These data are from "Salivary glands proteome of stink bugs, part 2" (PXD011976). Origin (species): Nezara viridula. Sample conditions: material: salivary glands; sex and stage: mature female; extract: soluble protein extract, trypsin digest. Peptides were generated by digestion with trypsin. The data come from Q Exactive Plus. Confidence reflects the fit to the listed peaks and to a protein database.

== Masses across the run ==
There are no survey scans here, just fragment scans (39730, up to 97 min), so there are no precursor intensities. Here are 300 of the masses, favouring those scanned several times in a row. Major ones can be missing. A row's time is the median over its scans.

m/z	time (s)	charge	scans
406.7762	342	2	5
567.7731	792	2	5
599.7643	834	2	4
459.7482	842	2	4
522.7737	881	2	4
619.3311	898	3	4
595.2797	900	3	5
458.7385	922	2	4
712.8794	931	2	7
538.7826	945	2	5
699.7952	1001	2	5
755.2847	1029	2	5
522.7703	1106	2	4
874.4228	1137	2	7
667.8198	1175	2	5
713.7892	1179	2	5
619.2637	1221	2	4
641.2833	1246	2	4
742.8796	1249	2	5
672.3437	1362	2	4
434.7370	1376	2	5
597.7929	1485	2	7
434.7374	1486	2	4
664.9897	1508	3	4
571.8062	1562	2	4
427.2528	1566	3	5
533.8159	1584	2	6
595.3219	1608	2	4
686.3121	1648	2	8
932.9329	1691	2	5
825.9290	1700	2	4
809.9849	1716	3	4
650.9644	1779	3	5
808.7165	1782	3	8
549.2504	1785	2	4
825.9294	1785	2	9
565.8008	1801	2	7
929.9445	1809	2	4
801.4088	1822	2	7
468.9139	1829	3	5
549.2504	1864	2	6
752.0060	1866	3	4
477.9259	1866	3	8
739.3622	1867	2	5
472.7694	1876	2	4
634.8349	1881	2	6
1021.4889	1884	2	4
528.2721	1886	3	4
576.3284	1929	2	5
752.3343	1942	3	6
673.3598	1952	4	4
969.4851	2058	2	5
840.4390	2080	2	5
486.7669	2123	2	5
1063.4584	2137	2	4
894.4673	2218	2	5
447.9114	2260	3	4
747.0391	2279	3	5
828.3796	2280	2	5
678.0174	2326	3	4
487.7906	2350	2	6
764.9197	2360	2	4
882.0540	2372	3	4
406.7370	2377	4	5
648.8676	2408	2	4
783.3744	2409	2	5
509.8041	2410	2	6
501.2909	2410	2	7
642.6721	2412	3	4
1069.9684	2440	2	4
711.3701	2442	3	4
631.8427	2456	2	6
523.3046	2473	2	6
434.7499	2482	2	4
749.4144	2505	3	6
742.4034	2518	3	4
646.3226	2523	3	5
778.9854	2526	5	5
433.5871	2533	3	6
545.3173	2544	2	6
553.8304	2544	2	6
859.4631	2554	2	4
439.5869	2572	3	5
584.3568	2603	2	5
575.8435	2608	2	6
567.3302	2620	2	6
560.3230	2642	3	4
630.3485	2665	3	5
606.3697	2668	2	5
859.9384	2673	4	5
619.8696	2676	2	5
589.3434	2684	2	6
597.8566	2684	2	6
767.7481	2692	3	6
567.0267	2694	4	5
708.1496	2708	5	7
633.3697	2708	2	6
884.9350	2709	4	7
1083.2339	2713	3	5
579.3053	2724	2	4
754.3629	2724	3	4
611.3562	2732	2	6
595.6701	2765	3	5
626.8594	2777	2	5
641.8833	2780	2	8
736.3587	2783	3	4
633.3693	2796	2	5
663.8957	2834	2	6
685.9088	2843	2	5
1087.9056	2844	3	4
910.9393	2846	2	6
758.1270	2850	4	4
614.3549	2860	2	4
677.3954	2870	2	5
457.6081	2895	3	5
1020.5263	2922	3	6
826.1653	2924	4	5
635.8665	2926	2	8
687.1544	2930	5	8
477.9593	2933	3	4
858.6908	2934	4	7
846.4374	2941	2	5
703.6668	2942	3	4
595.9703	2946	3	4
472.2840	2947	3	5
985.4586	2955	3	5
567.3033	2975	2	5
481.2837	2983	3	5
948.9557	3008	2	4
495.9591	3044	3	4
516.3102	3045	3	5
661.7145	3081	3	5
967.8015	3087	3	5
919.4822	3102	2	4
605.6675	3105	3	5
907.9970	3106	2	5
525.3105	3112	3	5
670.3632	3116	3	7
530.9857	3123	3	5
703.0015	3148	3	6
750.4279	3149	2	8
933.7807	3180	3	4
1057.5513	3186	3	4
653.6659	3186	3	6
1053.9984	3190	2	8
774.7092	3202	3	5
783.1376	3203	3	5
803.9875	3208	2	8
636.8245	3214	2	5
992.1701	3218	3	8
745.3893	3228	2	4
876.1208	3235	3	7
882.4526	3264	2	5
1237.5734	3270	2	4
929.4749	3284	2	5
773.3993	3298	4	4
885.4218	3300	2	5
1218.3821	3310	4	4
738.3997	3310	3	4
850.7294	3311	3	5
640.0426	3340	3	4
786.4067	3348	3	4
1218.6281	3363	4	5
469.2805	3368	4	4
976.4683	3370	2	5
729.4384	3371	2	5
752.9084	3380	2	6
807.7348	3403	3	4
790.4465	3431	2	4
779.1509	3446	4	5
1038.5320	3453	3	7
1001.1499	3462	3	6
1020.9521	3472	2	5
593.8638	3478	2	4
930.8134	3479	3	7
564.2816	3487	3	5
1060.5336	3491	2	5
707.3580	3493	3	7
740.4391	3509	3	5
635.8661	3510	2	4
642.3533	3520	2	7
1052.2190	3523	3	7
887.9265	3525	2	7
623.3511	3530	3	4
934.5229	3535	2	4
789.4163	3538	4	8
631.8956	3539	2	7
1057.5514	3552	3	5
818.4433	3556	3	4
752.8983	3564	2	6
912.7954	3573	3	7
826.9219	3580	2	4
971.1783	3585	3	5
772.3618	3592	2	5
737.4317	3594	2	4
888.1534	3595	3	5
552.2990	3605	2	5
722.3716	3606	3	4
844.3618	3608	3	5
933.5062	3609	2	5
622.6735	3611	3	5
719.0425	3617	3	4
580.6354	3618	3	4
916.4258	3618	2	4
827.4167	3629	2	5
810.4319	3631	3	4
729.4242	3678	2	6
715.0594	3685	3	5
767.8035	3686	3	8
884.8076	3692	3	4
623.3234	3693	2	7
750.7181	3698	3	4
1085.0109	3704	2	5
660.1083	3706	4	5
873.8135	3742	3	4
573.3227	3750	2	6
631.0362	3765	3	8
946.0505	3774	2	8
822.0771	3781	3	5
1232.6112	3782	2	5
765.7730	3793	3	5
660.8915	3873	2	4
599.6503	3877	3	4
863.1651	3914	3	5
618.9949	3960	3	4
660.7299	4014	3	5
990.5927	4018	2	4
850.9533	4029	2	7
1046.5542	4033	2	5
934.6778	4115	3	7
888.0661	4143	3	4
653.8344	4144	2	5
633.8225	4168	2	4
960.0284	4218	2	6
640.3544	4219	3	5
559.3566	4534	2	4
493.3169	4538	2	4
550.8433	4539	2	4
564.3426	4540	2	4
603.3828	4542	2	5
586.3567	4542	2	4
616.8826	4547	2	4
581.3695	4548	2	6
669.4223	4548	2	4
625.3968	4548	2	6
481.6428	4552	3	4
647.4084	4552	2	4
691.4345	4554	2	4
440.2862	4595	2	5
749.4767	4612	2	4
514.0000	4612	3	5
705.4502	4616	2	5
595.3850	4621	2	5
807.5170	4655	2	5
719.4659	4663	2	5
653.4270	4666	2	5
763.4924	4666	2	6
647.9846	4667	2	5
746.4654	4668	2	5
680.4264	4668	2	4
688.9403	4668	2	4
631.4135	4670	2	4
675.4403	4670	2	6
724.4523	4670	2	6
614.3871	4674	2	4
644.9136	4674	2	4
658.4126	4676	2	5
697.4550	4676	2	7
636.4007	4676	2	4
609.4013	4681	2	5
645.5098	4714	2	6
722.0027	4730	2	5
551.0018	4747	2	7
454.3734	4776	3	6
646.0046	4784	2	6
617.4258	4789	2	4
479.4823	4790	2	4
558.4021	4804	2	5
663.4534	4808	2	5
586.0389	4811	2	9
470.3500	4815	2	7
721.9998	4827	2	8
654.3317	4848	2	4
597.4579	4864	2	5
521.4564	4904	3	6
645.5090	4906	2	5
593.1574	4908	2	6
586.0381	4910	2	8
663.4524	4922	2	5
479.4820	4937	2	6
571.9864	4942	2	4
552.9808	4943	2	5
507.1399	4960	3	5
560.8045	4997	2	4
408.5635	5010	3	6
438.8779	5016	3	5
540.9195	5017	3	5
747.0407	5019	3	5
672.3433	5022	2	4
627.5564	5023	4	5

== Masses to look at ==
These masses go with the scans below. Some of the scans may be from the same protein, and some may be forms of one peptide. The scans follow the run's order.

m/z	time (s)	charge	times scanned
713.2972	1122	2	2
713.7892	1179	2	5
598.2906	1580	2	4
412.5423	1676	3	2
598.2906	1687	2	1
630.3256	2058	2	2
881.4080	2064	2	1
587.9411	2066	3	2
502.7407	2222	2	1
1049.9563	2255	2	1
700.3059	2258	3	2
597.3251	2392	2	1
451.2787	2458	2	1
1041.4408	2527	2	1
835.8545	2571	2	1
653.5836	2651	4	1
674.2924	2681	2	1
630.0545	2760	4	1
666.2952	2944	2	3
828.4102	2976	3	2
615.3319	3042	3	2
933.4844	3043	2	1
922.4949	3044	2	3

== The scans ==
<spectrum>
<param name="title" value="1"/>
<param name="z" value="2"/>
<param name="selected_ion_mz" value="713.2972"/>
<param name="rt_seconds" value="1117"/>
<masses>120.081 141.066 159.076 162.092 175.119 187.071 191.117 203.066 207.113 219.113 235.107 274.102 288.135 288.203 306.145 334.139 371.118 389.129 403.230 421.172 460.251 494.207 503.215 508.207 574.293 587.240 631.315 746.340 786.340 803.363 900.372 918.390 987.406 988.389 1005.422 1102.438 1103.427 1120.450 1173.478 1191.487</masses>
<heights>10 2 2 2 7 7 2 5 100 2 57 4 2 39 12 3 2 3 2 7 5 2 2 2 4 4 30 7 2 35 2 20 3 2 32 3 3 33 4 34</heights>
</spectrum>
Proposed peptide: SFADSDGDGNGDLR
How sure: secure
Source protein: alpha-glucosidase (NEZAVI_LOCUS11507, A0A9P0MRX4)
Peaks accounted for: 207.113 a2, 235.107 b2, 288.203 y2, 803.363 y8, 1191.487 y12, 1120.450 y11, 1005.422 y10, 631.315 y6, 918.390 y9, 306.145 b3, 120.081 Imm-F, 421.172 b4, 175.119 y1, 746.340 y7, 187.071 AD internal, 460.251 y4, 203.066 DS internal, 574.293 y5, 274.102 ADS internal, 1173.478 y12-18, 587.240 y12-18^2, 1103.427 y11-17, 1102.438 y11-18, 987.406 y10-18, 389.129 ADSD internal, 334.139 FAD internal, 403.230 y3, 503.215 y10^2, 219.113 FA internal, 159.076 AD-28 internal, 508.207 b5, 786.340 y8-17, 191.117 FA-28 internal, 494.207 y10-18^2, 900.372 y9-18, 988.389 y10-17, 288.135 b3-18

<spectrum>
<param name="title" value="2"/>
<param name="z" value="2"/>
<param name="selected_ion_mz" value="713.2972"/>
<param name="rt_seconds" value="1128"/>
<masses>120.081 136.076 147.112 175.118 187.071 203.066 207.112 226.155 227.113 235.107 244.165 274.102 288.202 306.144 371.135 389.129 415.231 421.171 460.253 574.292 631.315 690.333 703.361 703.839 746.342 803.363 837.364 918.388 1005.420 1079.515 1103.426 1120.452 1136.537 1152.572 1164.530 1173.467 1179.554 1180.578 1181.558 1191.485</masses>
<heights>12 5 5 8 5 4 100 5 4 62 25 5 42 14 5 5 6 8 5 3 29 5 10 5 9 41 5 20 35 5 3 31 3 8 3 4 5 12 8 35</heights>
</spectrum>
The same precursor as scan 1 and at about the same time. Shared peaks include that scan's y5, y6, y7, y8, y9, y10, y11 and y12.
Proposed peptide: SFADSDGDGNGDLR
How sure: secure
Source protein: alpha-glucosidase (NEZAVI_LOCUS11507, A0A9P0MRX4)
Peaks accounted for: 207.112 a2, 235.107 b2, 288.202 y2, 803.363 y8, 1191.485 y12, 1005.420 y10, 1120.452 y11, 631.315 y6, 918.388 y9, 306.144 b3, 120.081 Imm-F, 746.342 y7, 175.118 y1, 421.171 b4, 274.102 ADS internal, 389.129 ADSD internal, 460.253 y4, 187.071 AD internal, 203.066 DS internal, 1173.467 y12-18, 574.292 y5, 1103.426 y11-17

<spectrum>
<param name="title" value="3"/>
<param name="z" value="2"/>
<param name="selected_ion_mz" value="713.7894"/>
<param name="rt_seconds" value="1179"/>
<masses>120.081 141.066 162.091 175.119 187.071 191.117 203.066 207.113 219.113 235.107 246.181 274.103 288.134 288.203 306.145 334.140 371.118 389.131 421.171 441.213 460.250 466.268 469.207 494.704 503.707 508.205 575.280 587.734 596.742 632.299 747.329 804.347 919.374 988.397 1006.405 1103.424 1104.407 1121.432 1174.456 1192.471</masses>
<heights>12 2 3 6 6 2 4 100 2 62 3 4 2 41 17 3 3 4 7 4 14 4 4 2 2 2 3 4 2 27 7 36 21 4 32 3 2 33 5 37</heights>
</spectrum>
Compared with scan 1, this peptide measures about 0.98 Da heavier. The peaks in common include scan 1's b2, b3, b4, b5, y1, y2 and y4. Moved by the same mass: that scan's y5 to 575.280, y6 to 632.299, y7 to 747.329, y8 to 804.347, y9 to 919.374.
Proposed peptide: SFADSDGDGN(+0.98)GDLR
How sure: secure
Source protein: alpha-glucosidase (NEZAVI_LOCUS11507, A0A9P0MRX4)
Peaks accounted for: 207.113 a2, 235.107 b2, 288.203 y2, 1192.471 y12, 804.347 y8, 1121.432 y11, 1006.405 y10, 632.299 y6, 919.374 y9, 306.145 b3, 460.250 y4, 120.081 Imm-F, 747.329 y7, 421.171 b4, 187.071 AD internal, 175.119 y1, 1174.456 y12-18, 274.103 ADS internal, 587.734 y12-18^2, 389.131 ADSD internal, 988.397 y10-18, 203.066 DS internal, 1103.424 y11-18, 575.280 y5, 334.140 FAD internal, 219.113 FA internal, 288.134 b3-18, 503.707 y10^2, 191.117 FA-28 internal, 1104.407 y11-17, 508.205 b5, 494.704 y10-18^2, 596.742 y12^2

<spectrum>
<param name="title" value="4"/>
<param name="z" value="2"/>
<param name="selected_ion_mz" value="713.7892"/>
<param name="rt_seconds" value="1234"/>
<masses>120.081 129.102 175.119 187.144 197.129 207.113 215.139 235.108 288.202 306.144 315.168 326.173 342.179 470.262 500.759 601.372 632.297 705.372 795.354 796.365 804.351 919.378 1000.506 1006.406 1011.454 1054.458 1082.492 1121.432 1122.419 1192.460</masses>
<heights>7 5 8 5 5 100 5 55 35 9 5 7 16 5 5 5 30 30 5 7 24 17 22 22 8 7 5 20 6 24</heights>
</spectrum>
Same precursor as scan 3. Recurring here: that scan's y1, y2, y6, y8, y9, y10, y11 and y12.
Proposed peptide: SFADSDGDGN(+0.98)GDLR
How sure: probable
Source protein: alpha-glucosidase (NEZAVI_LOCUS11507, A0A9P0MRX4)
Peaks accounted for: 207.113 a2, 235.108 b2, 288.202 y2, 632.297 y6, 804.351 y8, 1192.460 y12, 1006.406 y10, 1121.432 y11, 919.378 y9, 306.144 b3, 175.119 y1, 120.081 Imm-F

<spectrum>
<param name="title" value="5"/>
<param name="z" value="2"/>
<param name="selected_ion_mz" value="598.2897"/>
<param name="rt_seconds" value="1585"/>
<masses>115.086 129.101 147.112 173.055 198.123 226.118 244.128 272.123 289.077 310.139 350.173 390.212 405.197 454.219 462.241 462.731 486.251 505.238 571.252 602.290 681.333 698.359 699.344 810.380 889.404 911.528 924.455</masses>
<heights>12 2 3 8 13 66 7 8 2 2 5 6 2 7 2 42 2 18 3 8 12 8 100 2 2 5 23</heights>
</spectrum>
Proposed peptide: DGVPQPPN(+0.98)GWK
How sure: secure
Source protein: alpha-glucosidase (NEZAVI_LOCUS11507, A0A9P0MRX4)
Peaks accounted for: 699.344 y6, 226.118 PQ internal, 462.731 y8^2, 924.455 y8, 505.238 y4, 198.123 PQ-28 internal, 173.055 b2, 272.123 b3, 602.290 y5, 454.219 y8-17^2, 244.128 a3, 390.212 y3, 350.173 y6^2, 147.112 y1, 310.139 PPN(+0.98) internal, 810.380 y7-17, 129.101 y1-18

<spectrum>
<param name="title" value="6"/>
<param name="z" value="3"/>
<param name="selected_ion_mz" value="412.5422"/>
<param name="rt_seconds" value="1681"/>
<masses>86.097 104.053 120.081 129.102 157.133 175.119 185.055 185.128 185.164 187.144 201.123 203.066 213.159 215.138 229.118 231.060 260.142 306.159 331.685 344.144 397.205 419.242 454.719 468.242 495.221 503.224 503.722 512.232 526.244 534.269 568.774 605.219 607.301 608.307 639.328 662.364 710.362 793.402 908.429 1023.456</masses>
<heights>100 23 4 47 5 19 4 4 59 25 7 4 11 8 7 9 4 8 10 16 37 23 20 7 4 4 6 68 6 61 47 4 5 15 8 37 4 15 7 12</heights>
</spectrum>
Proposed peptide: VIDDMKDIMR
How sure: secure
Source protein: alpha-glucosidase (NEZAVI_LOCUS11507, A0A9P0MRX4)
Peaks accounted for: 86.097 Imm-L/I, 512.232 y8^2, 534.269 y4, 185.164 a2, 568.774 y9^2, 662.364 y5, 397.205 y6^2, 104.053 Imm-M, 419.242 y3, 454.719 y7^2, 175.119 y1, 344.144 IDD internal, 793.402 y6, 1023.456 y8, 213.159 b2, 331.685 y5^2, 231.060 DD internal, 306.159 y2, 201.123 ID-28 internal, 229.118 ID internal, 908.429 y7, 503.722 y8-17^2, 503.224 y8-18^2, 203.066 DD-28 internal, 260.142 MK internal

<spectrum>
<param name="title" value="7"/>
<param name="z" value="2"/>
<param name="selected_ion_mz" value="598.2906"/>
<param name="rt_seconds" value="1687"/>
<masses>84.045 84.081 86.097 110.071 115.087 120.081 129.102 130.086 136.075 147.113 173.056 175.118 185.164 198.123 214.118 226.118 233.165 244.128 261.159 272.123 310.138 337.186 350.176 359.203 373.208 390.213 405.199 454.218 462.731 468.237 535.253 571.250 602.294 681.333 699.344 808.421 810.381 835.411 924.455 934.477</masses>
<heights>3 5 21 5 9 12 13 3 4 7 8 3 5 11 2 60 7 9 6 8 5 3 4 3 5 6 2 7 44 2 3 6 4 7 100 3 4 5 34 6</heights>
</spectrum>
Same precursor as scan 5, but 2 min later. Shared peaks include scan 5's b3, y1, y3, y5, y6, y6^2, y8 and y8^2.
Proposed peptide: DGVPQPPN(+0.98)GWK
How sure: secure
Source protein: alpha-glucosidase (NEZAVI_LOCUS11507, A0A9P0MRX4)
Peaks accounted for: 699.344 y6, 226.118 PQ internal, 462.731 y8^2, 924.455 y8, 129.102 y1-18, 198.123 PQ-28 internal, 244.128 a3, 173.056 b2, 272.123 b3, 147.113 y1, 454.218 y8-17^2, 390.213 y3, 84.081 Imm-K-17, 310.138 PPN(+0.98) internal, 810.381 y7-17, 602.294 y5, 350.176 y6^2, 535.253 PQPPN(+0.98) internal, 130.086 y1-17, 84.045 Imm-Q-17

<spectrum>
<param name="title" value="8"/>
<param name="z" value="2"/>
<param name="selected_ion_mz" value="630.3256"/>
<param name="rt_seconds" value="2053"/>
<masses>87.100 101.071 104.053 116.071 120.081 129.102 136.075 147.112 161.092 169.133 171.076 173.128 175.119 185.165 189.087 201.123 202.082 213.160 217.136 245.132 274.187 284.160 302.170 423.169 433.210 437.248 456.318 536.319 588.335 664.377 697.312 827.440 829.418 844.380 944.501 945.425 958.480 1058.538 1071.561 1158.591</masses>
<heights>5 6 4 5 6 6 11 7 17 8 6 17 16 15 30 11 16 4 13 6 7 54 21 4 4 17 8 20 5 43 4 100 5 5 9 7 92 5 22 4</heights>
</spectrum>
Proposed peptide: TSIMYQVYVR
How sure: secure
Source protein: alpha-glucosidase (NEZAVI_LOCUS11507, A0A9P0MRX4)
Peaks accounted for: 827.440 y6, 958.480 y7, 284.160 b3-18, 664.377 y5, 189.087 b2, 1071.561 y8, 302.170 b3, 536.319 y4, 173.128 SI-28 internal, 161.092 a2, 437.248 y3, 175.119 y1, 217.136 IM-28 internal, 136.075 Imm-Y, 201.123 SI internal, 274.187 y2, 245.132 IM internal, 101.071 Imm-Q, 171.076 b2-18, 423.169 MYQ internal, 433.210 b4, 1158.591 y9, 104.053 Imm-M

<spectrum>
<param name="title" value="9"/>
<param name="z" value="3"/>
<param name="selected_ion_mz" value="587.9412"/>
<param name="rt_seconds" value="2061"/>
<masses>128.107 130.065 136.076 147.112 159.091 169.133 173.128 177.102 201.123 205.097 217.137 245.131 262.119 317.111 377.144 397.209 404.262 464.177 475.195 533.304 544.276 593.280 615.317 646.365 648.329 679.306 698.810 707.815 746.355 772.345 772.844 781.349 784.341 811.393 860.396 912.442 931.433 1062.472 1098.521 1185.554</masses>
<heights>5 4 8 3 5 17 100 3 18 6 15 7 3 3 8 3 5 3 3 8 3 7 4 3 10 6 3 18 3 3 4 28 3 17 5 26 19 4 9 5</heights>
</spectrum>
Proposed peptide: SIFGGDSWTYDETRK
How sure: secure
Source protein: alpha-glucosidase (NEZAVI_LOCUS11507, A0A9P0MRX4)
Peaks accounted for: 173.128 a2, 781.349 y13^2, 912.442 y7, 201.123 b2, 707.815 y12^2, 811.393 y6, 648.329 y5, 1098.521 y8, 533.304 y4, 136.076 Imm-Y, 377.144 FGGD internal, 593.280 y9^2, 205.097 FG internal, 679.306 y11^2, 404.262 y3, 159.091 Imm-W, 1185.554 y9, 772.844 y13-18^2 M+1, 147.112 y1, 262.119 FGG internal, 698.810 y12-18^2, 772.345 y13-18^2, 317.111 GGDS internal, 177.102 FG-28 internal

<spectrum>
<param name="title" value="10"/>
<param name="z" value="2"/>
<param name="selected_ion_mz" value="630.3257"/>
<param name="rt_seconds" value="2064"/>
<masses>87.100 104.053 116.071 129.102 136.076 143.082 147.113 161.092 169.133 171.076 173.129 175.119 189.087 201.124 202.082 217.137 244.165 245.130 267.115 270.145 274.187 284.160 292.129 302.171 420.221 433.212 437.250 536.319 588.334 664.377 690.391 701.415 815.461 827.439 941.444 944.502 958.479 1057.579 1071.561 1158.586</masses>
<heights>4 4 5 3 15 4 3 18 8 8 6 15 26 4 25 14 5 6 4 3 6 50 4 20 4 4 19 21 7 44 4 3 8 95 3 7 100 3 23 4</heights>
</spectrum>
The same precursor as scan 8 and at about the same time. Shared peaks include scan 8's y2, y3, y4, y5, y6, y7, y8 and y9.
Proposed peptide: TSIMYQVYVR
How sure: secure
Source protein: alpha-glucosidase (NEZAVI_LOCUS11507, A0A9P0MRX4)
Peaks accounted for: 958.479 y7, 827.439 y6, 284.160 b3-18, 664.377 y5, 189.087 b2, 1071.561 y8, 536.319 y4, 302.171 b3, 437.250 y3, 161.092 a2, 136.076 Imm-Y, 175.119 y1, 217.137 IM-28 internal, 171.076 b2-18, 173.129 SI-28 internal, 274.187 y2, 245.130 IM internal, 292.129 YQ internal, 433.212 b4, 1158.586 y9, 104.053 Imm-M, 201.124 SI internal, 420.221 y3-17

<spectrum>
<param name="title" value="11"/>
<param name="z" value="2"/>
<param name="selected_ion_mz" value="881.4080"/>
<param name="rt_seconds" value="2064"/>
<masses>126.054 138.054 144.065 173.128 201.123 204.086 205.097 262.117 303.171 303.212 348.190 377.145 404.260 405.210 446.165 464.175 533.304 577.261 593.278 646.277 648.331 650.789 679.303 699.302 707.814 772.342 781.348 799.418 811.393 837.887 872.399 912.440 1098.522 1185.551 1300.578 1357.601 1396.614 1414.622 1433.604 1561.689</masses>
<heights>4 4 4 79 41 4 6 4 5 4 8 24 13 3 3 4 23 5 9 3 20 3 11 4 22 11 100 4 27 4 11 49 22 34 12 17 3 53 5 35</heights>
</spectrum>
The same neutral mass as scan 9, in a different charge state and at about the same time. Recurring here: scan 9's y6, y7, y8, y9, y9^2, y11^2, y12^2 and y13^2.
Proposed peptide: SIFGGDSWTYDETRK
How sure: secure
Source protein: alpha-glucosidase (NEZAVI_LOCUS11507, A0A9P0MRX4)
Peaks accounted for: 781.348 y13^2, 173.128 a2, 1414.622 y12, 912.440 y7, 201.123 b2, 1561.689 y13, 1185.551 y9, 811.393 y6, 377.145 FGGD internal, 533.304 y4, 707.814 y12^2, 1098.522 y8, 648.331 y5, 1357.601 y11, 404.260 y3, 1300.578 y10, 772.342 y13-18^2, 872.399 parent-18^2, 679.303 y11^2, 593.278 y9^2, 348.190 b3, 205.097 FG internal, 577.261 b6, 303.212 y2, 262.117 FGG internal, 699.302 y12-17^2, 837.887 y14^2, 446.165 GDSW internal, 650.789 y10^2, 405.210 b4, 1396.614 y12-18, 646.277 b7-18

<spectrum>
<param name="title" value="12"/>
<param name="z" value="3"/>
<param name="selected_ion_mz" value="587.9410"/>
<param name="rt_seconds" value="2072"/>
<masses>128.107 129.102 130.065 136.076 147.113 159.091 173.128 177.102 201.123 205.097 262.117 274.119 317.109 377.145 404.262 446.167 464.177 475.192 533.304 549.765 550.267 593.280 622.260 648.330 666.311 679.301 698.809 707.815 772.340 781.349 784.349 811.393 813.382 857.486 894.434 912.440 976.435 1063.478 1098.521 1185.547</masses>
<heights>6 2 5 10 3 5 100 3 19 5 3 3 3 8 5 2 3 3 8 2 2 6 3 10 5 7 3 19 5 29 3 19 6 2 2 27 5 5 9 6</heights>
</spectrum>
The same neutral mass as scan 11, at another charge and at about the same time. Recurring here: that scan's y6, y7, y8, y9, y9^2, y11^2, y12^2 and y13^2.
Proposed peptide: SIFGGDSWTYDETRK
How sure: secure
Source protein: alpha-glucosidase (NEZAVI_LOCUS11507, A0A9P0MRX4)
Peaks accounted for: 173.128 a2, 781.349 y13^2, 912.440 y7, 811.393 y6, 201.123 b2, 707.815 y12^2, 648.330 y5, 136.076 Imm-Y, 1098.521 y8, 533.304 y4, 377.145 FGGD internal, 679.301 y11^2, 593.280 y9^2, 1185.547 y9, 205.097 FG internal, 159.091 Imm-W, 772.340 y13-18^2, 404.262 y3, 262.117 FGG internal, 317.109 GGDS internal, 177.102 FG-28 internal, 698.809 y12-18^2, 274.119 SW internal, 147.113 y1, 550.267 y8^2 M+1, 894.434 y7-18, 129.102 y1-18, 446.167 GDSW internal, 549.765 y8^2
Further peaks fit a co-eluting peptide: LSYFGEGFEK (2+), giving 666.311 y6, 813.382 y7, 976.435 y8, 1063.478 y9

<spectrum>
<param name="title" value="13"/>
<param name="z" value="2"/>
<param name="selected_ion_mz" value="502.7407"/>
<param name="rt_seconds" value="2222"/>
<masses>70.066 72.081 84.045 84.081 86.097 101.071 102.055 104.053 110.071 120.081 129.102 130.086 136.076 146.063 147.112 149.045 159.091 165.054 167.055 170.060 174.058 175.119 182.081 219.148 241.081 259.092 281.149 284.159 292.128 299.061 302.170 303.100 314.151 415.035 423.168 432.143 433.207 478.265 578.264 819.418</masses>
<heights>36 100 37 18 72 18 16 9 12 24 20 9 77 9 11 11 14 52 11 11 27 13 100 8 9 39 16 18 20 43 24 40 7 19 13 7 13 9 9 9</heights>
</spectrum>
Compared with scan 8, this peptide measures about 255.17 Da lighter. Recurring here: that scan's b3 and b4. Shifted by that mass: that scan's y3 to 182.081 (y1 here), y4 to 281.149 (y2 here).
Proposed peptide: TSIMYQVY
How sure: secure
Source protein: alpha-glucosidase (NEZAVI_LOCUS11507, A0A9P0MRX4)
Peaks accounted for: 182.081 y1, 72.081 Imm-V, 136.076 Imm-Y, 86.097 Imm-L/I, 84.045 Imm-Q-17, 302.170 b3, 292.128 YQ internal, 101.071 Imm-Q, 284.159 b3-18, 281.149 y2, 433.207 b4, 423.168 MYQ internal, 578.264 b5-18, 104.053 Imm-M

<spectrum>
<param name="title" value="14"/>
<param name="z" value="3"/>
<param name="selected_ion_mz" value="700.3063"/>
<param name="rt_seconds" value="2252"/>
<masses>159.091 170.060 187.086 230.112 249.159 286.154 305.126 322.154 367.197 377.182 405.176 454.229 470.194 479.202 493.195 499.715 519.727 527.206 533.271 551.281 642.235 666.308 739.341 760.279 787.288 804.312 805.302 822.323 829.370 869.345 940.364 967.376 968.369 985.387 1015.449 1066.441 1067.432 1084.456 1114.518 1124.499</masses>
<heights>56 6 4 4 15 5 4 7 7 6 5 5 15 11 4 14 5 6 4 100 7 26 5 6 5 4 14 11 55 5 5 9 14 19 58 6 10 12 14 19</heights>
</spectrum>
Proposed peptide: QDGKDDYYVWYDPSGYK
How sure: secure
Source protein: alpha-glucosidase (NEZAVI_LOCUS11507, A0A9P0MRX4)
Peaks accounted for: 551.281 y5, 1015.449 y8, 159.091 Imm-W, 829.370 y7, 666.308 y6, 985.387 b8, 1114.518 y9, 805.302 b7-17, 968.369 b8-17, 499.715 y8-17^2, 1084.456 b9, 822.323 b7, 1067.432 b9-17, 967.376 b8-18, 642.235 b6-17, 367.197 y3, 1066.441 b9-18, 527.206 b5-17, 405.176 PSGY internal, 454.229 y4, 286.154 VW internal, 493.195 b8^2, 804.312 b7-18, 533.271 y5-18

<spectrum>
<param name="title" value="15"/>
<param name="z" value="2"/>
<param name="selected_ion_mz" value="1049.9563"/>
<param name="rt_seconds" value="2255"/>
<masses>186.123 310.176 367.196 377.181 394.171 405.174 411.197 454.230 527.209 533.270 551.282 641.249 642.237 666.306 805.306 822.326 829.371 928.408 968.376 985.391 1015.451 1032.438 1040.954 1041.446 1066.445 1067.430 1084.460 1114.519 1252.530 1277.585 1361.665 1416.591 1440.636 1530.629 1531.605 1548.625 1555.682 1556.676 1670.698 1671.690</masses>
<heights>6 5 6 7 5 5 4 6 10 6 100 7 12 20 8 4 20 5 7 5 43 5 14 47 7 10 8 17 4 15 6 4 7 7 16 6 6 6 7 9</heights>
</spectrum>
Same neutral mass as scan 14, at another charge and at about the same time. The peaks in common include scan 14's b9, y3, y4, y5, y6, y7, y8 and y9.
Proposed peptide: QDGKDDYYVWYDPSGYK
How sure: secure
Source protein: alpha-glucosidase (NEZAVI_LOCUS11507, A0A9P0MRX4)
Peaks accounted for: 551.282 y5, 1041.446 parent-17^2, 1015.451 y8, 829.371 y7, 666.306 y6, 1114.519 y9, 1531.605 b12-17, 1277.585 y10, 1040.954 parent-18^2, 642.237 b6-17, 1067.430 b9-17, 527.209 b5-17, 1671.690 y13 M+1, 1084.460 b9, 805.306 b7-17, 1670.698 y13, 1440.636 y11, 1530.629 b12-18, 1066.445 b9-18, 641.249 b6-18, 367.196 y3, 1548.625 b12, 186.123 GK internal, 1556.676 y12 M+1, 533.270 y5-18, 1555.682 y12, 454.230 y4, 928.408 y15^2, 985.391 b8, 405.174 PSGY internal, 310.176 y2, 1252.530 b10-18, 822.326 b7, 411.197 b4-18

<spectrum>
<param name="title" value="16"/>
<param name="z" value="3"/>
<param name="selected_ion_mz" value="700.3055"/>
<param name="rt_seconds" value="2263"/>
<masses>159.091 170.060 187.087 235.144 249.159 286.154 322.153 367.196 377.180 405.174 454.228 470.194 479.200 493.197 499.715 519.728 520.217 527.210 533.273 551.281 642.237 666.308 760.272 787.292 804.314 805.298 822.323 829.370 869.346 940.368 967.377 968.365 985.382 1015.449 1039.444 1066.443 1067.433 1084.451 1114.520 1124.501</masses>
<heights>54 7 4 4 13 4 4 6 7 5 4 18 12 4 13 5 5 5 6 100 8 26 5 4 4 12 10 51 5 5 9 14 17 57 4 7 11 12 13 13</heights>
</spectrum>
Same precursor as scan 14 and at about the same time. Recurring here: scan 14's b9, y3, y4, y5, y6, y7, y8 and y9.
Proposed peptide: QDGKDDYYVWYDPSGYK
How sure: secure
Source protein: alpha-glucosidase (NEZAVI_LOCUS11507, A0A9P0MRX4)
Peaks accounted for: 551.281 y5, 1015.449 y8, 159.091 Imm-W, 829.370 y7, 666.308 y6, 985.382 b8, 968.365 b8-17, 499.715 y8-17^2, 1114.520 y9, 1084.451 b9, 805.298 b7-17, 1067.433 b9-17, 822.323 b7, 967.377 b8-18, 642.237 b6-17, 1066.443 b9-18, 367.196 y3, 533.273 y5-18, 527.210 b5-17, 405.174 PSGY internal, 804.314 b7-18, 493.197 b8^2, 454.228 y4, 286.154 VW internal

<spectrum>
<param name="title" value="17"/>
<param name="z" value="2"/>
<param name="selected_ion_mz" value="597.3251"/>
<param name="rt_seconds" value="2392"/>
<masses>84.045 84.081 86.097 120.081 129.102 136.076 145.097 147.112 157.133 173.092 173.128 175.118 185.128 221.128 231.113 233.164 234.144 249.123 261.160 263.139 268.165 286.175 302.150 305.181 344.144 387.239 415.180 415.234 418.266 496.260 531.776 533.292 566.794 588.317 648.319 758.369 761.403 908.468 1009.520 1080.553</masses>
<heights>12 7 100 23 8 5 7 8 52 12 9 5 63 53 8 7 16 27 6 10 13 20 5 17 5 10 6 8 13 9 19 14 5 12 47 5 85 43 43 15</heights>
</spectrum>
Proposed peptide: LATFIDDLASK
How sure: secure
Source protein: 4a-hydroxytetrahydrobiopterin dehydratase (NEZAVI_LOCUS3830, A0A9P0EAY8)
Peaks accounted for: 86.097 Imm-L/I, 761.403 y7, 185.128 b2, 221.128 TF-28 internal, 157.133 a2, 648.319 y6, 908.468 y8, 1009.520 y9, 249.123 TF internal, 120.081 Imm-F, 286.175 b3, 531.776 y10-18^2, 305.181 y3, 234.144 y2, 1080.553 y10, 533.292 y5, 418.266 y4, 268.165 b3-18, 588.317 parent-18^2, 173.092 AT internal, 496.260 y9-18^2, 231.113 TF-18 internal, 147.112 y1, 415.234 b4-18, 129.102 y1-18, 145.097 AT-28 internal, 84.081 Imm-K-17, 233.164 FI-28 internal, 261.160 FI internal, 415.180 DDLA internal, 758.369 b7-18, 344.144 IDD internal

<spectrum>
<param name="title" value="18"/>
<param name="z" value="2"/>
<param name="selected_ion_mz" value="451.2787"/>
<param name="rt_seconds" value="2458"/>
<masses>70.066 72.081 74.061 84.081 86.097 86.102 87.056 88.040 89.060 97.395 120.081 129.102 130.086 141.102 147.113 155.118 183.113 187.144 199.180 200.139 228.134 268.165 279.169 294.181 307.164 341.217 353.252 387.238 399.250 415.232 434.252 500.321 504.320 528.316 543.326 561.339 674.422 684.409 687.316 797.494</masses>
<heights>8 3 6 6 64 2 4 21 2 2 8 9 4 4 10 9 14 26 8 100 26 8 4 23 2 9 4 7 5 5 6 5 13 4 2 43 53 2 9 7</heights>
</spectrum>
Proposed peptide: NLIGPLFK
How sure: secure
Source protein: 4a-hydroxytetrahydrobiopterin dehydratase (NEZAVI_LOCUS3830, A0A9P0EAY8)
Peaks accounted for: 200.139 a2, 86.097 Imm-L/I, 674.422 y6, 561.339 y5, 228.134 b2, 294.181 y2, 504.320 y4, 147.113 y1, 341.217 b3, 129.102 y1-18, 268.165 IGP internal, 120.081 Imm-F, 70.066 Imm-P, 84.081 Imm-K-17, 415.232 GPLF internal, 87.056 a1, 130.086 y1-17

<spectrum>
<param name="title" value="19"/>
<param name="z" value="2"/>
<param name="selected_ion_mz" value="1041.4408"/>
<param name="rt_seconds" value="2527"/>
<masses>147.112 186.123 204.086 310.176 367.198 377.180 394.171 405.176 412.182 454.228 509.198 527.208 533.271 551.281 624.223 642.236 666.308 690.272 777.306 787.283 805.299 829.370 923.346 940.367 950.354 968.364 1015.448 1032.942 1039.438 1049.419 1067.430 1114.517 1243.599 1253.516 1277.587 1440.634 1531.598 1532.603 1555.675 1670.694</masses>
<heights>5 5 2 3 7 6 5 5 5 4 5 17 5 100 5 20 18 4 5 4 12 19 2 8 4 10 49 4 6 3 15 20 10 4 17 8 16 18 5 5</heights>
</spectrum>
Relative to scan 16, the neutral mass is about 17.03 Da lighter. Recurring here: scan 16's y3, y4, y5, y6, y7, y8 and y9. Shifted by that mass: that scan's b7 to 805.299, b8 to 968.364, b9 to 1067.430.
Proposed peptide: (-17.03)-QDGKDDYYVWYDPSGYK
How sure: secure
Source protein: alpha-glucosidase (NEZAVI_LOCUS11507, A0A9P0MRX4)
Peaks accounted for: 551.281 y5, 1015.448 y8, 1114.517 y9, 642.236 b6, 829.370 y7, 666.308 y6, 1532.603 b12 M+1, 527.208 b5, 1277.587 y10, 1531.598 b12, 1067.430 b9, 805.299 b7, 968.364 b8, 1440.634 y11, 940.367 a8, 367.198 y3, 1039.438 a9, 1670.694 y13, 777.306 a7, 624.223 b6-18, 186.123 GK internal, 405.176 PSGY internal, 412.182 b4, 509.198 b5-18, 394.171 b4-18, 147.112 y1, 533.271 y5-18, 1555.675 y12, 950.354 b8-18, 454.228 y4, 787.283 b7-18, 1253.516 b10, 310.176 y2, 1049.419 b9-18

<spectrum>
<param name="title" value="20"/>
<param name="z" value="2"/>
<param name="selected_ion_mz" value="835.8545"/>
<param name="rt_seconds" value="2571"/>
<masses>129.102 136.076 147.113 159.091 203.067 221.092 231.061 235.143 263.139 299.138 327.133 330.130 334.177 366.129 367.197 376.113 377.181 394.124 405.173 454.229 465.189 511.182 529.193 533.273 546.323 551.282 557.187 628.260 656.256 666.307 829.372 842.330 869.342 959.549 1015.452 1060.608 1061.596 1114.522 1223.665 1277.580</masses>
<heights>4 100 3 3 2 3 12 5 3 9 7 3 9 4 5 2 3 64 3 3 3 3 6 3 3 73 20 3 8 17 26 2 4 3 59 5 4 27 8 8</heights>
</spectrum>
Relative to scan 16, the neutral mass is about 428.20 Da lighter. Shared peaks include that scan's y3, y4, y5, y6, y7, y8 and y9. Moved by the same mass: that scan's b7 to 394.124 (b3 here), b8 to 557.187 (b4 here), b9 to 656.256 (b5 here).
Proposed peptide: DDYYVWYDPSGYK
How sure: secure
Source protein: alpha-glucosidase (NEZAVI_LOCUS11507, A0A9P0MRX4)
Peaks accounted for: 136.076 Imm-Y, 551.282 y5, 394.124 b3, 1015.452 y8, 1114.522 y9, 829.372 y7, 557.187 b4, 666.307 y6, 231.061 b2, 299.138 YY-28 internal, 1277.580 y10, 656.256 b5, 327.133 YY internal, 529.193 a4, 235.143 YV-28 internal, 367.197 y3, 366.129 a3, 129.102 y1-18, 263.139 YV internal, 405.173 PSGY internal, 628.260 a5, 533.273 y5-18, 159.091 Imm-W, 147.113 y1, 454.229 y4, 203.067 a2, 376.113 b3-18, 842.330 b6
Further peaks fit a co-eluting peptide: YGLIYTSNIVAGASIK (2+), giving 221.092 b2, 334.177 b3, 546.323 y6, 959.549 y10, 1223.665 y12

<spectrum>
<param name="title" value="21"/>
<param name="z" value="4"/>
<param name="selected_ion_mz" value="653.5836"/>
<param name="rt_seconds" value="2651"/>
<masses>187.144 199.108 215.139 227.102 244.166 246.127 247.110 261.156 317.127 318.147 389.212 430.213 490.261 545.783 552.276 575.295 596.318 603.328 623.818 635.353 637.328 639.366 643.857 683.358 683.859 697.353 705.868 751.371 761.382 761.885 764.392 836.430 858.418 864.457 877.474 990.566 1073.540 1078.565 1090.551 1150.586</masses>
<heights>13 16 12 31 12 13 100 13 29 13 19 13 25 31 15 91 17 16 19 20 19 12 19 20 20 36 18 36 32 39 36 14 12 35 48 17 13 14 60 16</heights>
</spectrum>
Proposed peptide: KQFYLHQFGPFQPELNFTNQK
How sure: probable
Source protein: alpha-glucosidase (NEZAVI_LOCUS11507, A0A9P0MRX4)
Peaks accounted for: 575.295 b9^2, 1090.551 y9, 761.885 b12^2 M+1, 751.371 y6, 697.353 b11^2, 864.457 y7, 761.382 b12^2, 227.102 PE internal, 545.783 y9^2, 490.261 y4, 623.818 b10^2, 389.212 y3, 637.328 y5, 199.108 PE-28 internal, 552.276 QFYL internal

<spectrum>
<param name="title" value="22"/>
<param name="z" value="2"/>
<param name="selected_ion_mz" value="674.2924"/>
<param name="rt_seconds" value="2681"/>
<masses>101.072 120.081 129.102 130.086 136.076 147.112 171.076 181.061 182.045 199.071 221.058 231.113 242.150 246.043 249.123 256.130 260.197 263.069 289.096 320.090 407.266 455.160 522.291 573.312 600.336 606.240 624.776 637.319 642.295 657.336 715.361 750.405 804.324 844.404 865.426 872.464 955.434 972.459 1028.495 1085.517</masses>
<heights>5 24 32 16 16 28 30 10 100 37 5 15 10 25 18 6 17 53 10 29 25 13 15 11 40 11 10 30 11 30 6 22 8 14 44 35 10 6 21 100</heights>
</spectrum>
Proposed peptide: DM(+15.99)GYDIDDFLK
How sure: secure
Source protein: alpha-glucosidase (NEZAVI_LOCUS11507, A0A9P0MRX4)
Peaks accounted for: 1085.517 y9, 263.069 b2, 865.426 y7, 199.071 b2-64, 129.102 y1-18, 637.319 y5, 320.090 b3, 147.112 y1, 407.266 y3, 120.081 Imm-F, 750.405 y6, 1028.495 y8, 260.197 y2, 130.086 y1-17, 136.076 Imm-Y, 522.291 y4, 642.295 parent-64^2

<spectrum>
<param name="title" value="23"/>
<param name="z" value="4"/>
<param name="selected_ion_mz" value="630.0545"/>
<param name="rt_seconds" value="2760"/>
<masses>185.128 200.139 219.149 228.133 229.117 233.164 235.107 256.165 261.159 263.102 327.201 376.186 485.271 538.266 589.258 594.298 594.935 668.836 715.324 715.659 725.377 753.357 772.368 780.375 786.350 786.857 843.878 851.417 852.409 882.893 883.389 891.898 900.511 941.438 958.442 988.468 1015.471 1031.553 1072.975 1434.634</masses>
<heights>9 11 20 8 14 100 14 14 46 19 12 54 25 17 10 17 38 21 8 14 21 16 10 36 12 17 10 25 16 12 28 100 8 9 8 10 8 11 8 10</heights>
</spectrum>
Proposed peptide: IFLDFVPNHTSEEHAWFNASR
How sure: secure
Source protein: alpha-glucosidase (NEZAVI_LOCUS11507, A0A9P0MRX4)
Peaks accounted for: 233.164 a2, 891.898 y15^2, 376.186 FLD internal, 261.159 b2, 594.935 y15^3, 780.375 y6, 883.389 y15-17^2, 851.417 y7, 263.102 DF internal, 594.298 y5, 786.857 y13^2 M+1, 229.117 LD internal, 235.107 DF-28 internal, 715.659 y18^3 M+1, 786.350 y13^2, 882.893 y15-18^2, 988.468 y8, 1434.634 y12, 941.438 y16^2, 715.324 y18^3

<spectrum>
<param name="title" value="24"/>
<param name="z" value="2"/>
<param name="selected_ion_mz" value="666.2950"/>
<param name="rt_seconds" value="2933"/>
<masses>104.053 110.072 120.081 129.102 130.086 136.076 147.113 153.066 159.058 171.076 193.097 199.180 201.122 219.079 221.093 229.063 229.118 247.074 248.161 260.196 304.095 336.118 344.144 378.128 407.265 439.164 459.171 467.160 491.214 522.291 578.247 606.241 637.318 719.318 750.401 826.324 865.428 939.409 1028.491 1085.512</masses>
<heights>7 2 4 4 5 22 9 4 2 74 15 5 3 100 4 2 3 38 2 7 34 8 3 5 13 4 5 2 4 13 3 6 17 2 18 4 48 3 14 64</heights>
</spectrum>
Compared with scan 22, the neutral mass is about 15.99 Da lighter. Shared peaks include that scan's y2, y3, y4, y5, y6, y7, y8 and y9. Moved by the same mass: scan 22's b2 to 247.074, b3 to 304.095.
Proposed peptide: DMGYDIDDFLK
How sure: secure
Source protein: alpha-glucosidase (NEZAVI_LOCUS11507, A0A9P0MRX4)
Peaks accounted for: 219.079 a2, 1085.512 y9, 865.428 y7, 247.074 b2, 304.095 b3, 136.076 Imm-Y, 750.401 y6, 637.318 y5, 193.097 GY-28 internal, 1028.491 y8, 522.291 y4, 407.265 y3, 147.113 y1, 336.118 GYD internal, 260.196 y2, 104.053 Imm-M, 378.128 DDF internal, 459.171 DIDD internal, 130.086 y1-17, 120.081 Imm-F, 491.214 IDDF internal, 129.102 y1-18, 221.093 GY internal, 439.164 a4, 344.144 DID internal, 201.122 DI-28 internal, 229.118 DI internal, 467.160 b4, 229.063 b2-18

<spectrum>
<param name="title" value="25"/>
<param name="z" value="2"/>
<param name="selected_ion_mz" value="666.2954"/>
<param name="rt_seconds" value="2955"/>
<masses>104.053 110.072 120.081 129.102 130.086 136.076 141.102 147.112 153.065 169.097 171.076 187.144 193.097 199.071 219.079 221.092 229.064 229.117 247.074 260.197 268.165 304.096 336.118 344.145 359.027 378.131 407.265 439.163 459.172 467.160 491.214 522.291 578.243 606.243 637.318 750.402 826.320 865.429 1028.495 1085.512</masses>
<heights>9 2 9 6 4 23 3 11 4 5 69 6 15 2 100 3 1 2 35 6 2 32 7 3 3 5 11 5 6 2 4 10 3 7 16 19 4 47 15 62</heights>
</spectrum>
Same precursor as scan 24 and at about the same time. Recurring here: scan 24's y2, y3, y4, y5, y6, y7, y8 and y9.
Proposed peptide: DMGYDIDDFLK
How sure: secure
Source protein: alpha-glucosidase (NEZAVI_LOCUS11507, A0A9P0MRX4)
Peaks accounted for: 219.079 a2, 1085.512 y9, 865.429 y7, 247.074 b2, 304.096 b3, 136.076 Imm-Y, 750.402 y6, 637.318 y5, 193.097 GY-28 internal, 1028.495 y8, 407.265 y3, 147.112 y1, 522.291 y4, 120.081 Imm-F, 104.053 Imm-M, 336.118 GYD internal, 260.197 y2, 129.102 y1-18, 459.172 DIDD internal, 378.131 DDF internal, 439.163 a4, 130.086 y1-17, 491.214 IDDF internal, 344.145 DID internal, 221.092 GY internal, 229.117 DI internal, 467.160 b4, 229.064 b2-18

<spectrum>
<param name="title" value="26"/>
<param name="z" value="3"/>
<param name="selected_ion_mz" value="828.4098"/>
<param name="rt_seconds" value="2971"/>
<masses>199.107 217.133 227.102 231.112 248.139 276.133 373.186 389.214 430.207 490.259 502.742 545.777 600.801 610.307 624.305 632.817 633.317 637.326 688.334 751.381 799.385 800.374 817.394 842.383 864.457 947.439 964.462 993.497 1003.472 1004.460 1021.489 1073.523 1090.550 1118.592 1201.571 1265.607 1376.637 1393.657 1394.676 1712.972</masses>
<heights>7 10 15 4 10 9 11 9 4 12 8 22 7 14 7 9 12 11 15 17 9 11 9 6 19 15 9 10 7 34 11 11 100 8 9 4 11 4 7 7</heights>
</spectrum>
Against scan 21, this peptide measures about 128.10 Da lighter. Shared peaks include scan 21's y3, y4, y5, y6, y7, y9 and y9^2.
Proposed peptide: QFYLHQFGPFQPELNFTNQK
How sure: secure
Source protein: alpha-glucosidase (NEZAVI_LOCUS11507, A0A9P0MRX4)
Peaks accounted for: 1090.550 y9, 1004.460 b8-17, 545.777 y9^2, 864.457 y7, 751.381 y6, 947.439 b7-17, 227.102 PE internal, 688.334 b11-18^2, 490.259 y4, 800.374 b6-17, 373.186 PFQ internal, 1073.523 y9-17, 637.326 y5, 1021.489 b8, 1376.637 b11-17, 248.139 a2, 993.497 y8, 276.133 b2, 389.214 y3, 964.462 b7, 799.385 b6-18, 1201.571 y10-17, 817.394 b6, 199.107 PE-28 internal, 1003.472 b8-18, 600.801 y10-18^2, 624.305 b10-18^2, 1393.657 b11, 430.207 QFGP internal, 1265.607 b10

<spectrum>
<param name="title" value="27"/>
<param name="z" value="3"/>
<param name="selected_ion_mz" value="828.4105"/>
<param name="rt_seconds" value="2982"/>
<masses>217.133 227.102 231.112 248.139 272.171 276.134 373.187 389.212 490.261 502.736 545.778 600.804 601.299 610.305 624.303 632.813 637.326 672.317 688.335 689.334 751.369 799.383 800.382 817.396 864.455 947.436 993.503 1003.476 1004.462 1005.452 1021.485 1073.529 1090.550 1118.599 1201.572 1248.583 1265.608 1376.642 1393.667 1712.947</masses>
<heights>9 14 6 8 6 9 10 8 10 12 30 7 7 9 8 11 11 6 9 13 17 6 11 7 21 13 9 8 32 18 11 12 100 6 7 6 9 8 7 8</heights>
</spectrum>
Same precursor as scan 26 and at about the same time. The peaks in common include scan 26's y3, y4, y5, y6, y7, y8, y9 and y9^2.
Proposed peptide: QFYLHQFGPFQPELNFTNQK
How sure: secure
Source protein: alpha-glucosidase (NEZAVI_LOCUS11507, A0A9P0MRX4)
Peaks accounted for: 1090.550 y9, 1004.462 b8-17, 545.778 y9^2, 864.455 y7, 751.369 y6, 227.102 PE internal, 947.436 b7-17, 689.334 b5, 502.736 b8-17^2, 1073.529 y9-17, 1021.485 b8, 637.326 y5, 373.187 PFQ internal, 490.261 y4, 993.503 y8, 688.335 b11-18^2, 276.134 b2, 1265.608 b10, 1376.642 b11-17, 1003.476 b8-18, 248.139 a2, 389.212 y3, 624.303 b10-18^2, 601.299 y10-17^2, 1201.572 y10-17, 817.396 b6, 600.804 y10-18^2, 1393.667 b11, 672.317 b5-17, 799.383 b6-18, 1248.583 b10-17

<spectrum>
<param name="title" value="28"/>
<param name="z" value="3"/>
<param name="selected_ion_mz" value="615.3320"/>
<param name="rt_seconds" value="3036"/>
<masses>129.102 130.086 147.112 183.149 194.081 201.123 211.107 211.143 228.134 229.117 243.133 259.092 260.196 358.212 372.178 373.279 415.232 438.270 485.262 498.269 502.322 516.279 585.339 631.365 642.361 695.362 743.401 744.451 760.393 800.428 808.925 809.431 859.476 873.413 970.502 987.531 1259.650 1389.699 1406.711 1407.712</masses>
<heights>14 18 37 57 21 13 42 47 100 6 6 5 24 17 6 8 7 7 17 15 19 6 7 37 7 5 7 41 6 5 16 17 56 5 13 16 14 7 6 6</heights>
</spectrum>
Proposed peptide: VQPLFGTNQDLEELIK
How sure: secure
Source protein: alpha-glucosidase (NEZAVI_LOCUS11507, A0A9P0MRX4)
Peaks accounted for: 228.134 b2, 183.149 PL-28 internal, 859.476 y7, 211.143 PL internal, 211.107 b2-17, 744.451 y6, 631.365 y5, 147.112 y1, 260.196 y2, 502.322 y4, 130.086 y1-17, 358.212 PLF internal, 809.431 y14^2 M+1, 485.262 y8-18^2, 987.531 y8, 808.925 y14^2, 129.102 y1-18, 1259.650 y11, 970.502 y8-17, 201.123 DL-28 internal, 373.279 y3, 585.339 b5, 415.232 PLFG internal, 642.361 b6, 438.270 b4, 743.401 b7, 1389.699 y12-17, 243.133 LE internal, 229.117 DL internal, 760.393 y13^2, 372.178 LEE internal, 516.279 PLFGT internal, 1407.712 y12 M+1, 1406.711 y12, 259.092 EE internal

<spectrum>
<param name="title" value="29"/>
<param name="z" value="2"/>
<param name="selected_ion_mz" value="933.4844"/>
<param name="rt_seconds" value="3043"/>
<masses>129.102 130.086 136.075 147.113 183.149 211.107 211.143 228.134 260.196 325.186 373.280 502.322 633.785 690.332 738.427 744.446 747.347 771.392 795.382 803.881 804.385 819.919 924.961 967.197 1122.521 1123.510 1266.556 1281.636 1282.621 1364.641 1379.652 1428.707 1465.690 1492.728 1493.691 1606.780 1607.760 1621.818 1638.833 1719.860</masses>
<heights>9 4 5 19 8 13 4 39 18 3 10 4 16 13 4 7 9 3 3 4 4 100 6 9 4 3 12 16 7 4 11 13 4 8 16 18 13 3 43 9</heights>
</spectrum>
Against scan 28, the neutral mass is about 21.98 Da heavier. Shared peaks include scan 28's b2, y1, y2, y3, y4 and y6. Shifted by that mass, divided by the ion's charge: that scan's y11 to 1281.636, y12 to 1428.707, y13^2 to 771.392, y14^2 to 819.919.
Proposed peptide: VQPLFGTNQDLEELIK plus a sodium ion in place of a proton (+21.982 Da), site not determined
How sure: probable
Source protein: alpha-glucosidase (NEZAVI_LOCUS11507, A0A9P0MRX4)
Peaks accounted for: 819.919 y14^2, 1638.833 y14, 228.134 b2, 147.113 y1, 1606.780 b14, 260.196 y2, 1493.691 b13, 1281.636 y11, 1428.707 y12, 211.107 b2-17, 373.280 y3, 1719.860 b15, 129.102 y1-18, 183.149 PL-28 internal, 744.446 y6, 924.961 parent-17^2, 130.086 y1-17, 1364.641 b12, 1122.521 b10, 1465.690 a13, 502.322 y4, 211.143 PL internal, 1621.818 y14-17, 771.392 y13^2, 325.186 b3

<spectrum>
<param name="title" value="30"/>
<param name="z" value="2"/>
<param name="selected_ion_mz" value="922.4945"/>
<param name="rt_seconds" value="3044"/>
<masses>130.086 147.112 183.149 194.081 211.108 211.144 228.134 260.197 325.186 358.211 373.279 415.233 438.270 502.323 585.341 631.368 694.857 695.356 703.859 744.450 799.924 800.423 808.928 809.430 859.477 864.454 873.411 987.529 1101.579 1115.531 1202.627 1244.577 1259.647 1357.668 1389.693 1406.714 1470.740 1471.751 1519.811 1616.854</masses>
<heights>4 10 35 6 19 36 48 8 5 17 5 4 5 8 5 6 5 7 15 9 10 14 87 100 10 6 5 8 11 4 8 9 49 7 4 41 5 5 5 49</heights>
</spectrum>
Same neutral mass as scan 28, in a different charge state and at about the same time. Recurring here: scan 28's y4, y5, y6, y7, y8, y11, y12 and y14^2.
Proposed peptide: VQPLFGTNQDLEELIK
How sure: secure
Source protein: alpha-glucosidase (NEZAVI_LOCUS11507, A0A9P0MRX4)
Peaks accounted for: 809.430 y14^2 M+1, 808.928 y14^2, 1616.854 y14, 1259.647 y11, 228.134 b2, 1406.714 y12, 211.144 PL internal, 183.149 PL-28 internal, 211.108 b2-17, 358.211 PLF internal, 703.859 y12^2, 800.423 y14-17^2, 1101.579 y9, 799.924 y14-18^2, 859.477 y7, 147.112 y1, 744.450 y6, 987.529 y8, 260.197 y2, 1202.627 y10, 502.323 y4, 695.356 y12-18^2 M+1, 631.368 y5, 438.270 b4, 373.279 y3, 585.341 b5, 325.186 b3, 694.857 y12-18^2, 1519.811 y13, 130.086 y1-17, 415.233 PLFG internal, 1389.693 y12-17

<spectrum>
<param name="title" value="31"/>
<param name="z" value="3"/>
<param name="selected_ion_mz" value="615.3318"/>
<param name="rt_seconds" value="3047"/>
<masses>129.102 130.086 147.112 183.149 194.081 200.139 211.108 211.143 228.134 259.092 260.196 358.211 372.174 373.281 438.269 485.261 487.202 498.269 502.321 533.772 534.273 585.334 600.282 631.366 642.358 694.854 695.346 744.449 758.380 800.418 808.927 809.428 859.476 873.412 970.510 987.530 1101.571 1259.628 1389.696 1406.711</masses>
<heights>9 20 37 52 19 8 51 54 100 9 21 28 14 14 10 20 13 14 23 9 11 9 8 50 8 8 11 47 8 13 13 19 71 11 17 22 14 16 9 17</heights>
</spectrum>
Same precursor as scan 28 and at about the same time. Recurring here: that scan's y3, y4, y5, y6, y7, y8, y12 and y14^2.
Proposed peptide: VQPLFGTNQDLEELIK
How sure: secure
Source protein: alpha-glucosidase (NEZAVI_LOCUS11507, A0A9P0MRX4)
Peaks accounted for: 228.134 b2, 859.476 y7, 211.143 PL internal, 183.149 PL-28 internal, 211.108 b2-17, 631.366 y5, 744.449 y6, 147.112 y1, 358.211 PLF internal, 502.321 y4, 987.530 y8, 260.196 y2, 130.086 y1-17, 485.261 y8-18^2, 809.428 y14^2 M+1, 1406.711 y12, 970.510 y8-17, 1101.571 y9, 373.281 y3, 372.174 LEE internal, 808.927 y14^2, 800.418 y14-17^2, 487.202 DLEE internal, 695.346 y12-17^2, 438.269 b4, 129.102 y1-18, 259.092 EE internal, 585.334 b5, 1389.696 y12-17, 200.139 a2, 694.854 y12-18^2, 642.358 b6

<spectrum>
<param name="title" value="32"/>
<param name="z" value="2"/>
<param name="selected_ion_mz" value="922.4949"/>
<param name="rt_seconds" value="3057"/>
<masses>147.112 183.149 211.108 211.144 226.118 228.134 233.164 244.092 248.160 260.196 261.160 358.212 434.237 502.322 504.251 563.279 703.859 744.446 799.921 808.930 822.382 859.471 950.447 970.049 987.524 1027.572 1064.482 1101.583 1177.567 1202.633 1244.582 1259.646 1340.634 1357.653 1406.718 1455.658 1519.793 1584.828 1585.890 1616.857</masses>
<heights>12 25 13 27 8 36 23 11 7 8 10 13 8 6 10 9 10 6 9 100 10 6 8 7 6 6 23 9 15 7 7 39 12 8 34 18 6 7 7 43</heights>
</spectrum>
Same precursor as scan 30 and at about the same time. The peaks in common include that scan's y9, y10, y11, y12, y12^2, y13, y14 and y14^2.
Proposed peptide: VQPLFGTNQDLEELIK
How sure: secure
Source protein: alpha-glucosidase (NEZAVI_LOCUS11507, A0A9P0MRX4)
Peaks accounted for: 808.930 y14^2, 1616.857 y14, 1259.646 y11, 228.134 b2, 1406.718 y12, 211.144 PL internal, 183.149 PL-28 internal, 233.164 LF-28 internal, 211.108 b2-17, 358.212 PLF internal, 147.112 y1, 244.092 QD internal, 703.859 y12^2, 261.160 LF internal, 799.921 y14-18^2, 1101.583 y9, 226.118 QP internal, 260.196 y2, 1202.633 y10, 859.471 y7, 1519.793 y13, 744.446 y6, 987.524 y8, 502.322 y4

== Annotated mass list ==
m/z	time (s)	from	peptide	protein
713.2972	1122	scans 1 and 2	SFADSDGDGNGDLR	alpha-glucosidase (A0A9P0MRX4)
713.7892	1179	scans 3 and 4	SFADSDGDGN(+0.98)GDLR	alpha-glucosidase (A0A9P0MRX4)
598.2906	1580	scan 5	DGVPQPPN(+0.98)GWK	alpha-glucosidase (A0A9P0MRX4)
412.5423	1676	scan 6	VIDDMKDIMR	alpha-glucosidase (A0A9P0MRX4)
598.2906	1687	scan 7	DGVPQPPN(+0.98)GWK	alpha-glucosidase (A0A9P0MRX4)
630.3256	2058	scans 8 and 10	TSIMYQVYVR	alpha-glucosidase (A0A9P0MRX4)
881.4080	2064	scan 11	SIFGGDSWTYDETRK	alpha-glucosidase (A0A9P0MRX4)
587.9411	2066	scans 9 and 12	SIFGGDSWTYDETRK	alpha-glucosidase (A0A9P0MRX4)
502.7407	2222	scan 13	TSIMYQVY	alpha-glucosidase (A0A9P0MRX4)
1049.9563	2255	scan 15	QDGKDDYYVWYDPSGYK	alpha-glucosidase (A0A9P0MRX4)
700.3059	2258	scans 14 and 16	QDGKDDYYVWYDPSGYK	alpha-glucosidase (A0A9P0MRX4)
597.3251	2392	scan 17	LATFIDDLASK	4a-hydroxytetrahydrobiopterin dehydratase (A0A9P0EAY8)
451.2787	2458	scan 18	NLIGPLFK	4a-hydroxytetrahydrobiopterin dehydratase (A0A9P0EAY8)
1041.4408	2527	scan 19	(-17.03)-QDGKDDYYVWYDPSGYK	alpha-glucosidase (A0A9P0MRX4)
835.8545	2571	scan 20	DDYYVWYDPSGYK	alpha-glucosidase (A0A9P0MRX4)
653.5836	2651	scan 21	KQFYLHQFGPFQPELNFTNQK	alpha-glucosidase (A0A9P0MRX4)
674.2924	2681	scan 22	DM(+15.99)GYDIDDFLK	alpha-glucosidase (A0A9P0MRX4)
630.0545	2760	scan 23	IFLDFVPNHTSEEHAWFNASR	alpha-glucosidase (A0A9P0MRX4)
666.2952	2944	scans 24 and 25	DMGYDIDDFLK	alpha-glucosidase (A0A9P0MRX4)
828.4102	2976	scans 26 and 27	QFYLHQFGPFQPELNFTNQK	alpha-glucosidase (A0A9P0MRX4)
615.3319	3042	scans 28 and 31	VQPLFGTNQDLEELIK	alpha-glucosidase (A0A9P0MRX4)
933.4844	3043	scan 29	VQPLFGTNQDLEELIK with a sodium ion in place of a proton (+21.982 Da); the site is not settled	alpha-glucosidase (A0A9P0MRX4)
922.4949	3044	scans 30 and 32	VQPLFGTNQDLEELIK	alpha-glucosidase (A0A9P0MRX4)

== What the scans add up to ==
- Scans 1, 2, 3, 4, 5, 6, 7, 8, 9, 10, 11, 12, 13, 14, 15, 16, 19, 20, 21, 22, 23, 24, 25, 26, 27, 28, 29, 30, 31 and 32: 13 peptides of alpha-glucosidase (NEZAVI_LOCUS11507, A0A9P0MRX4). These scans cover residues 35-58, 87-113, 122-142 and 145-217 of its 562 residues.
- Scans 17 and 18: 2 peptides of 4a-hydroxytetrahydrobiopterin dehydratase (NEZAVI_LOCUS3830, A0A9P0EAY8). These scans cover residues 39-46 and 116-126 of its 131 residues.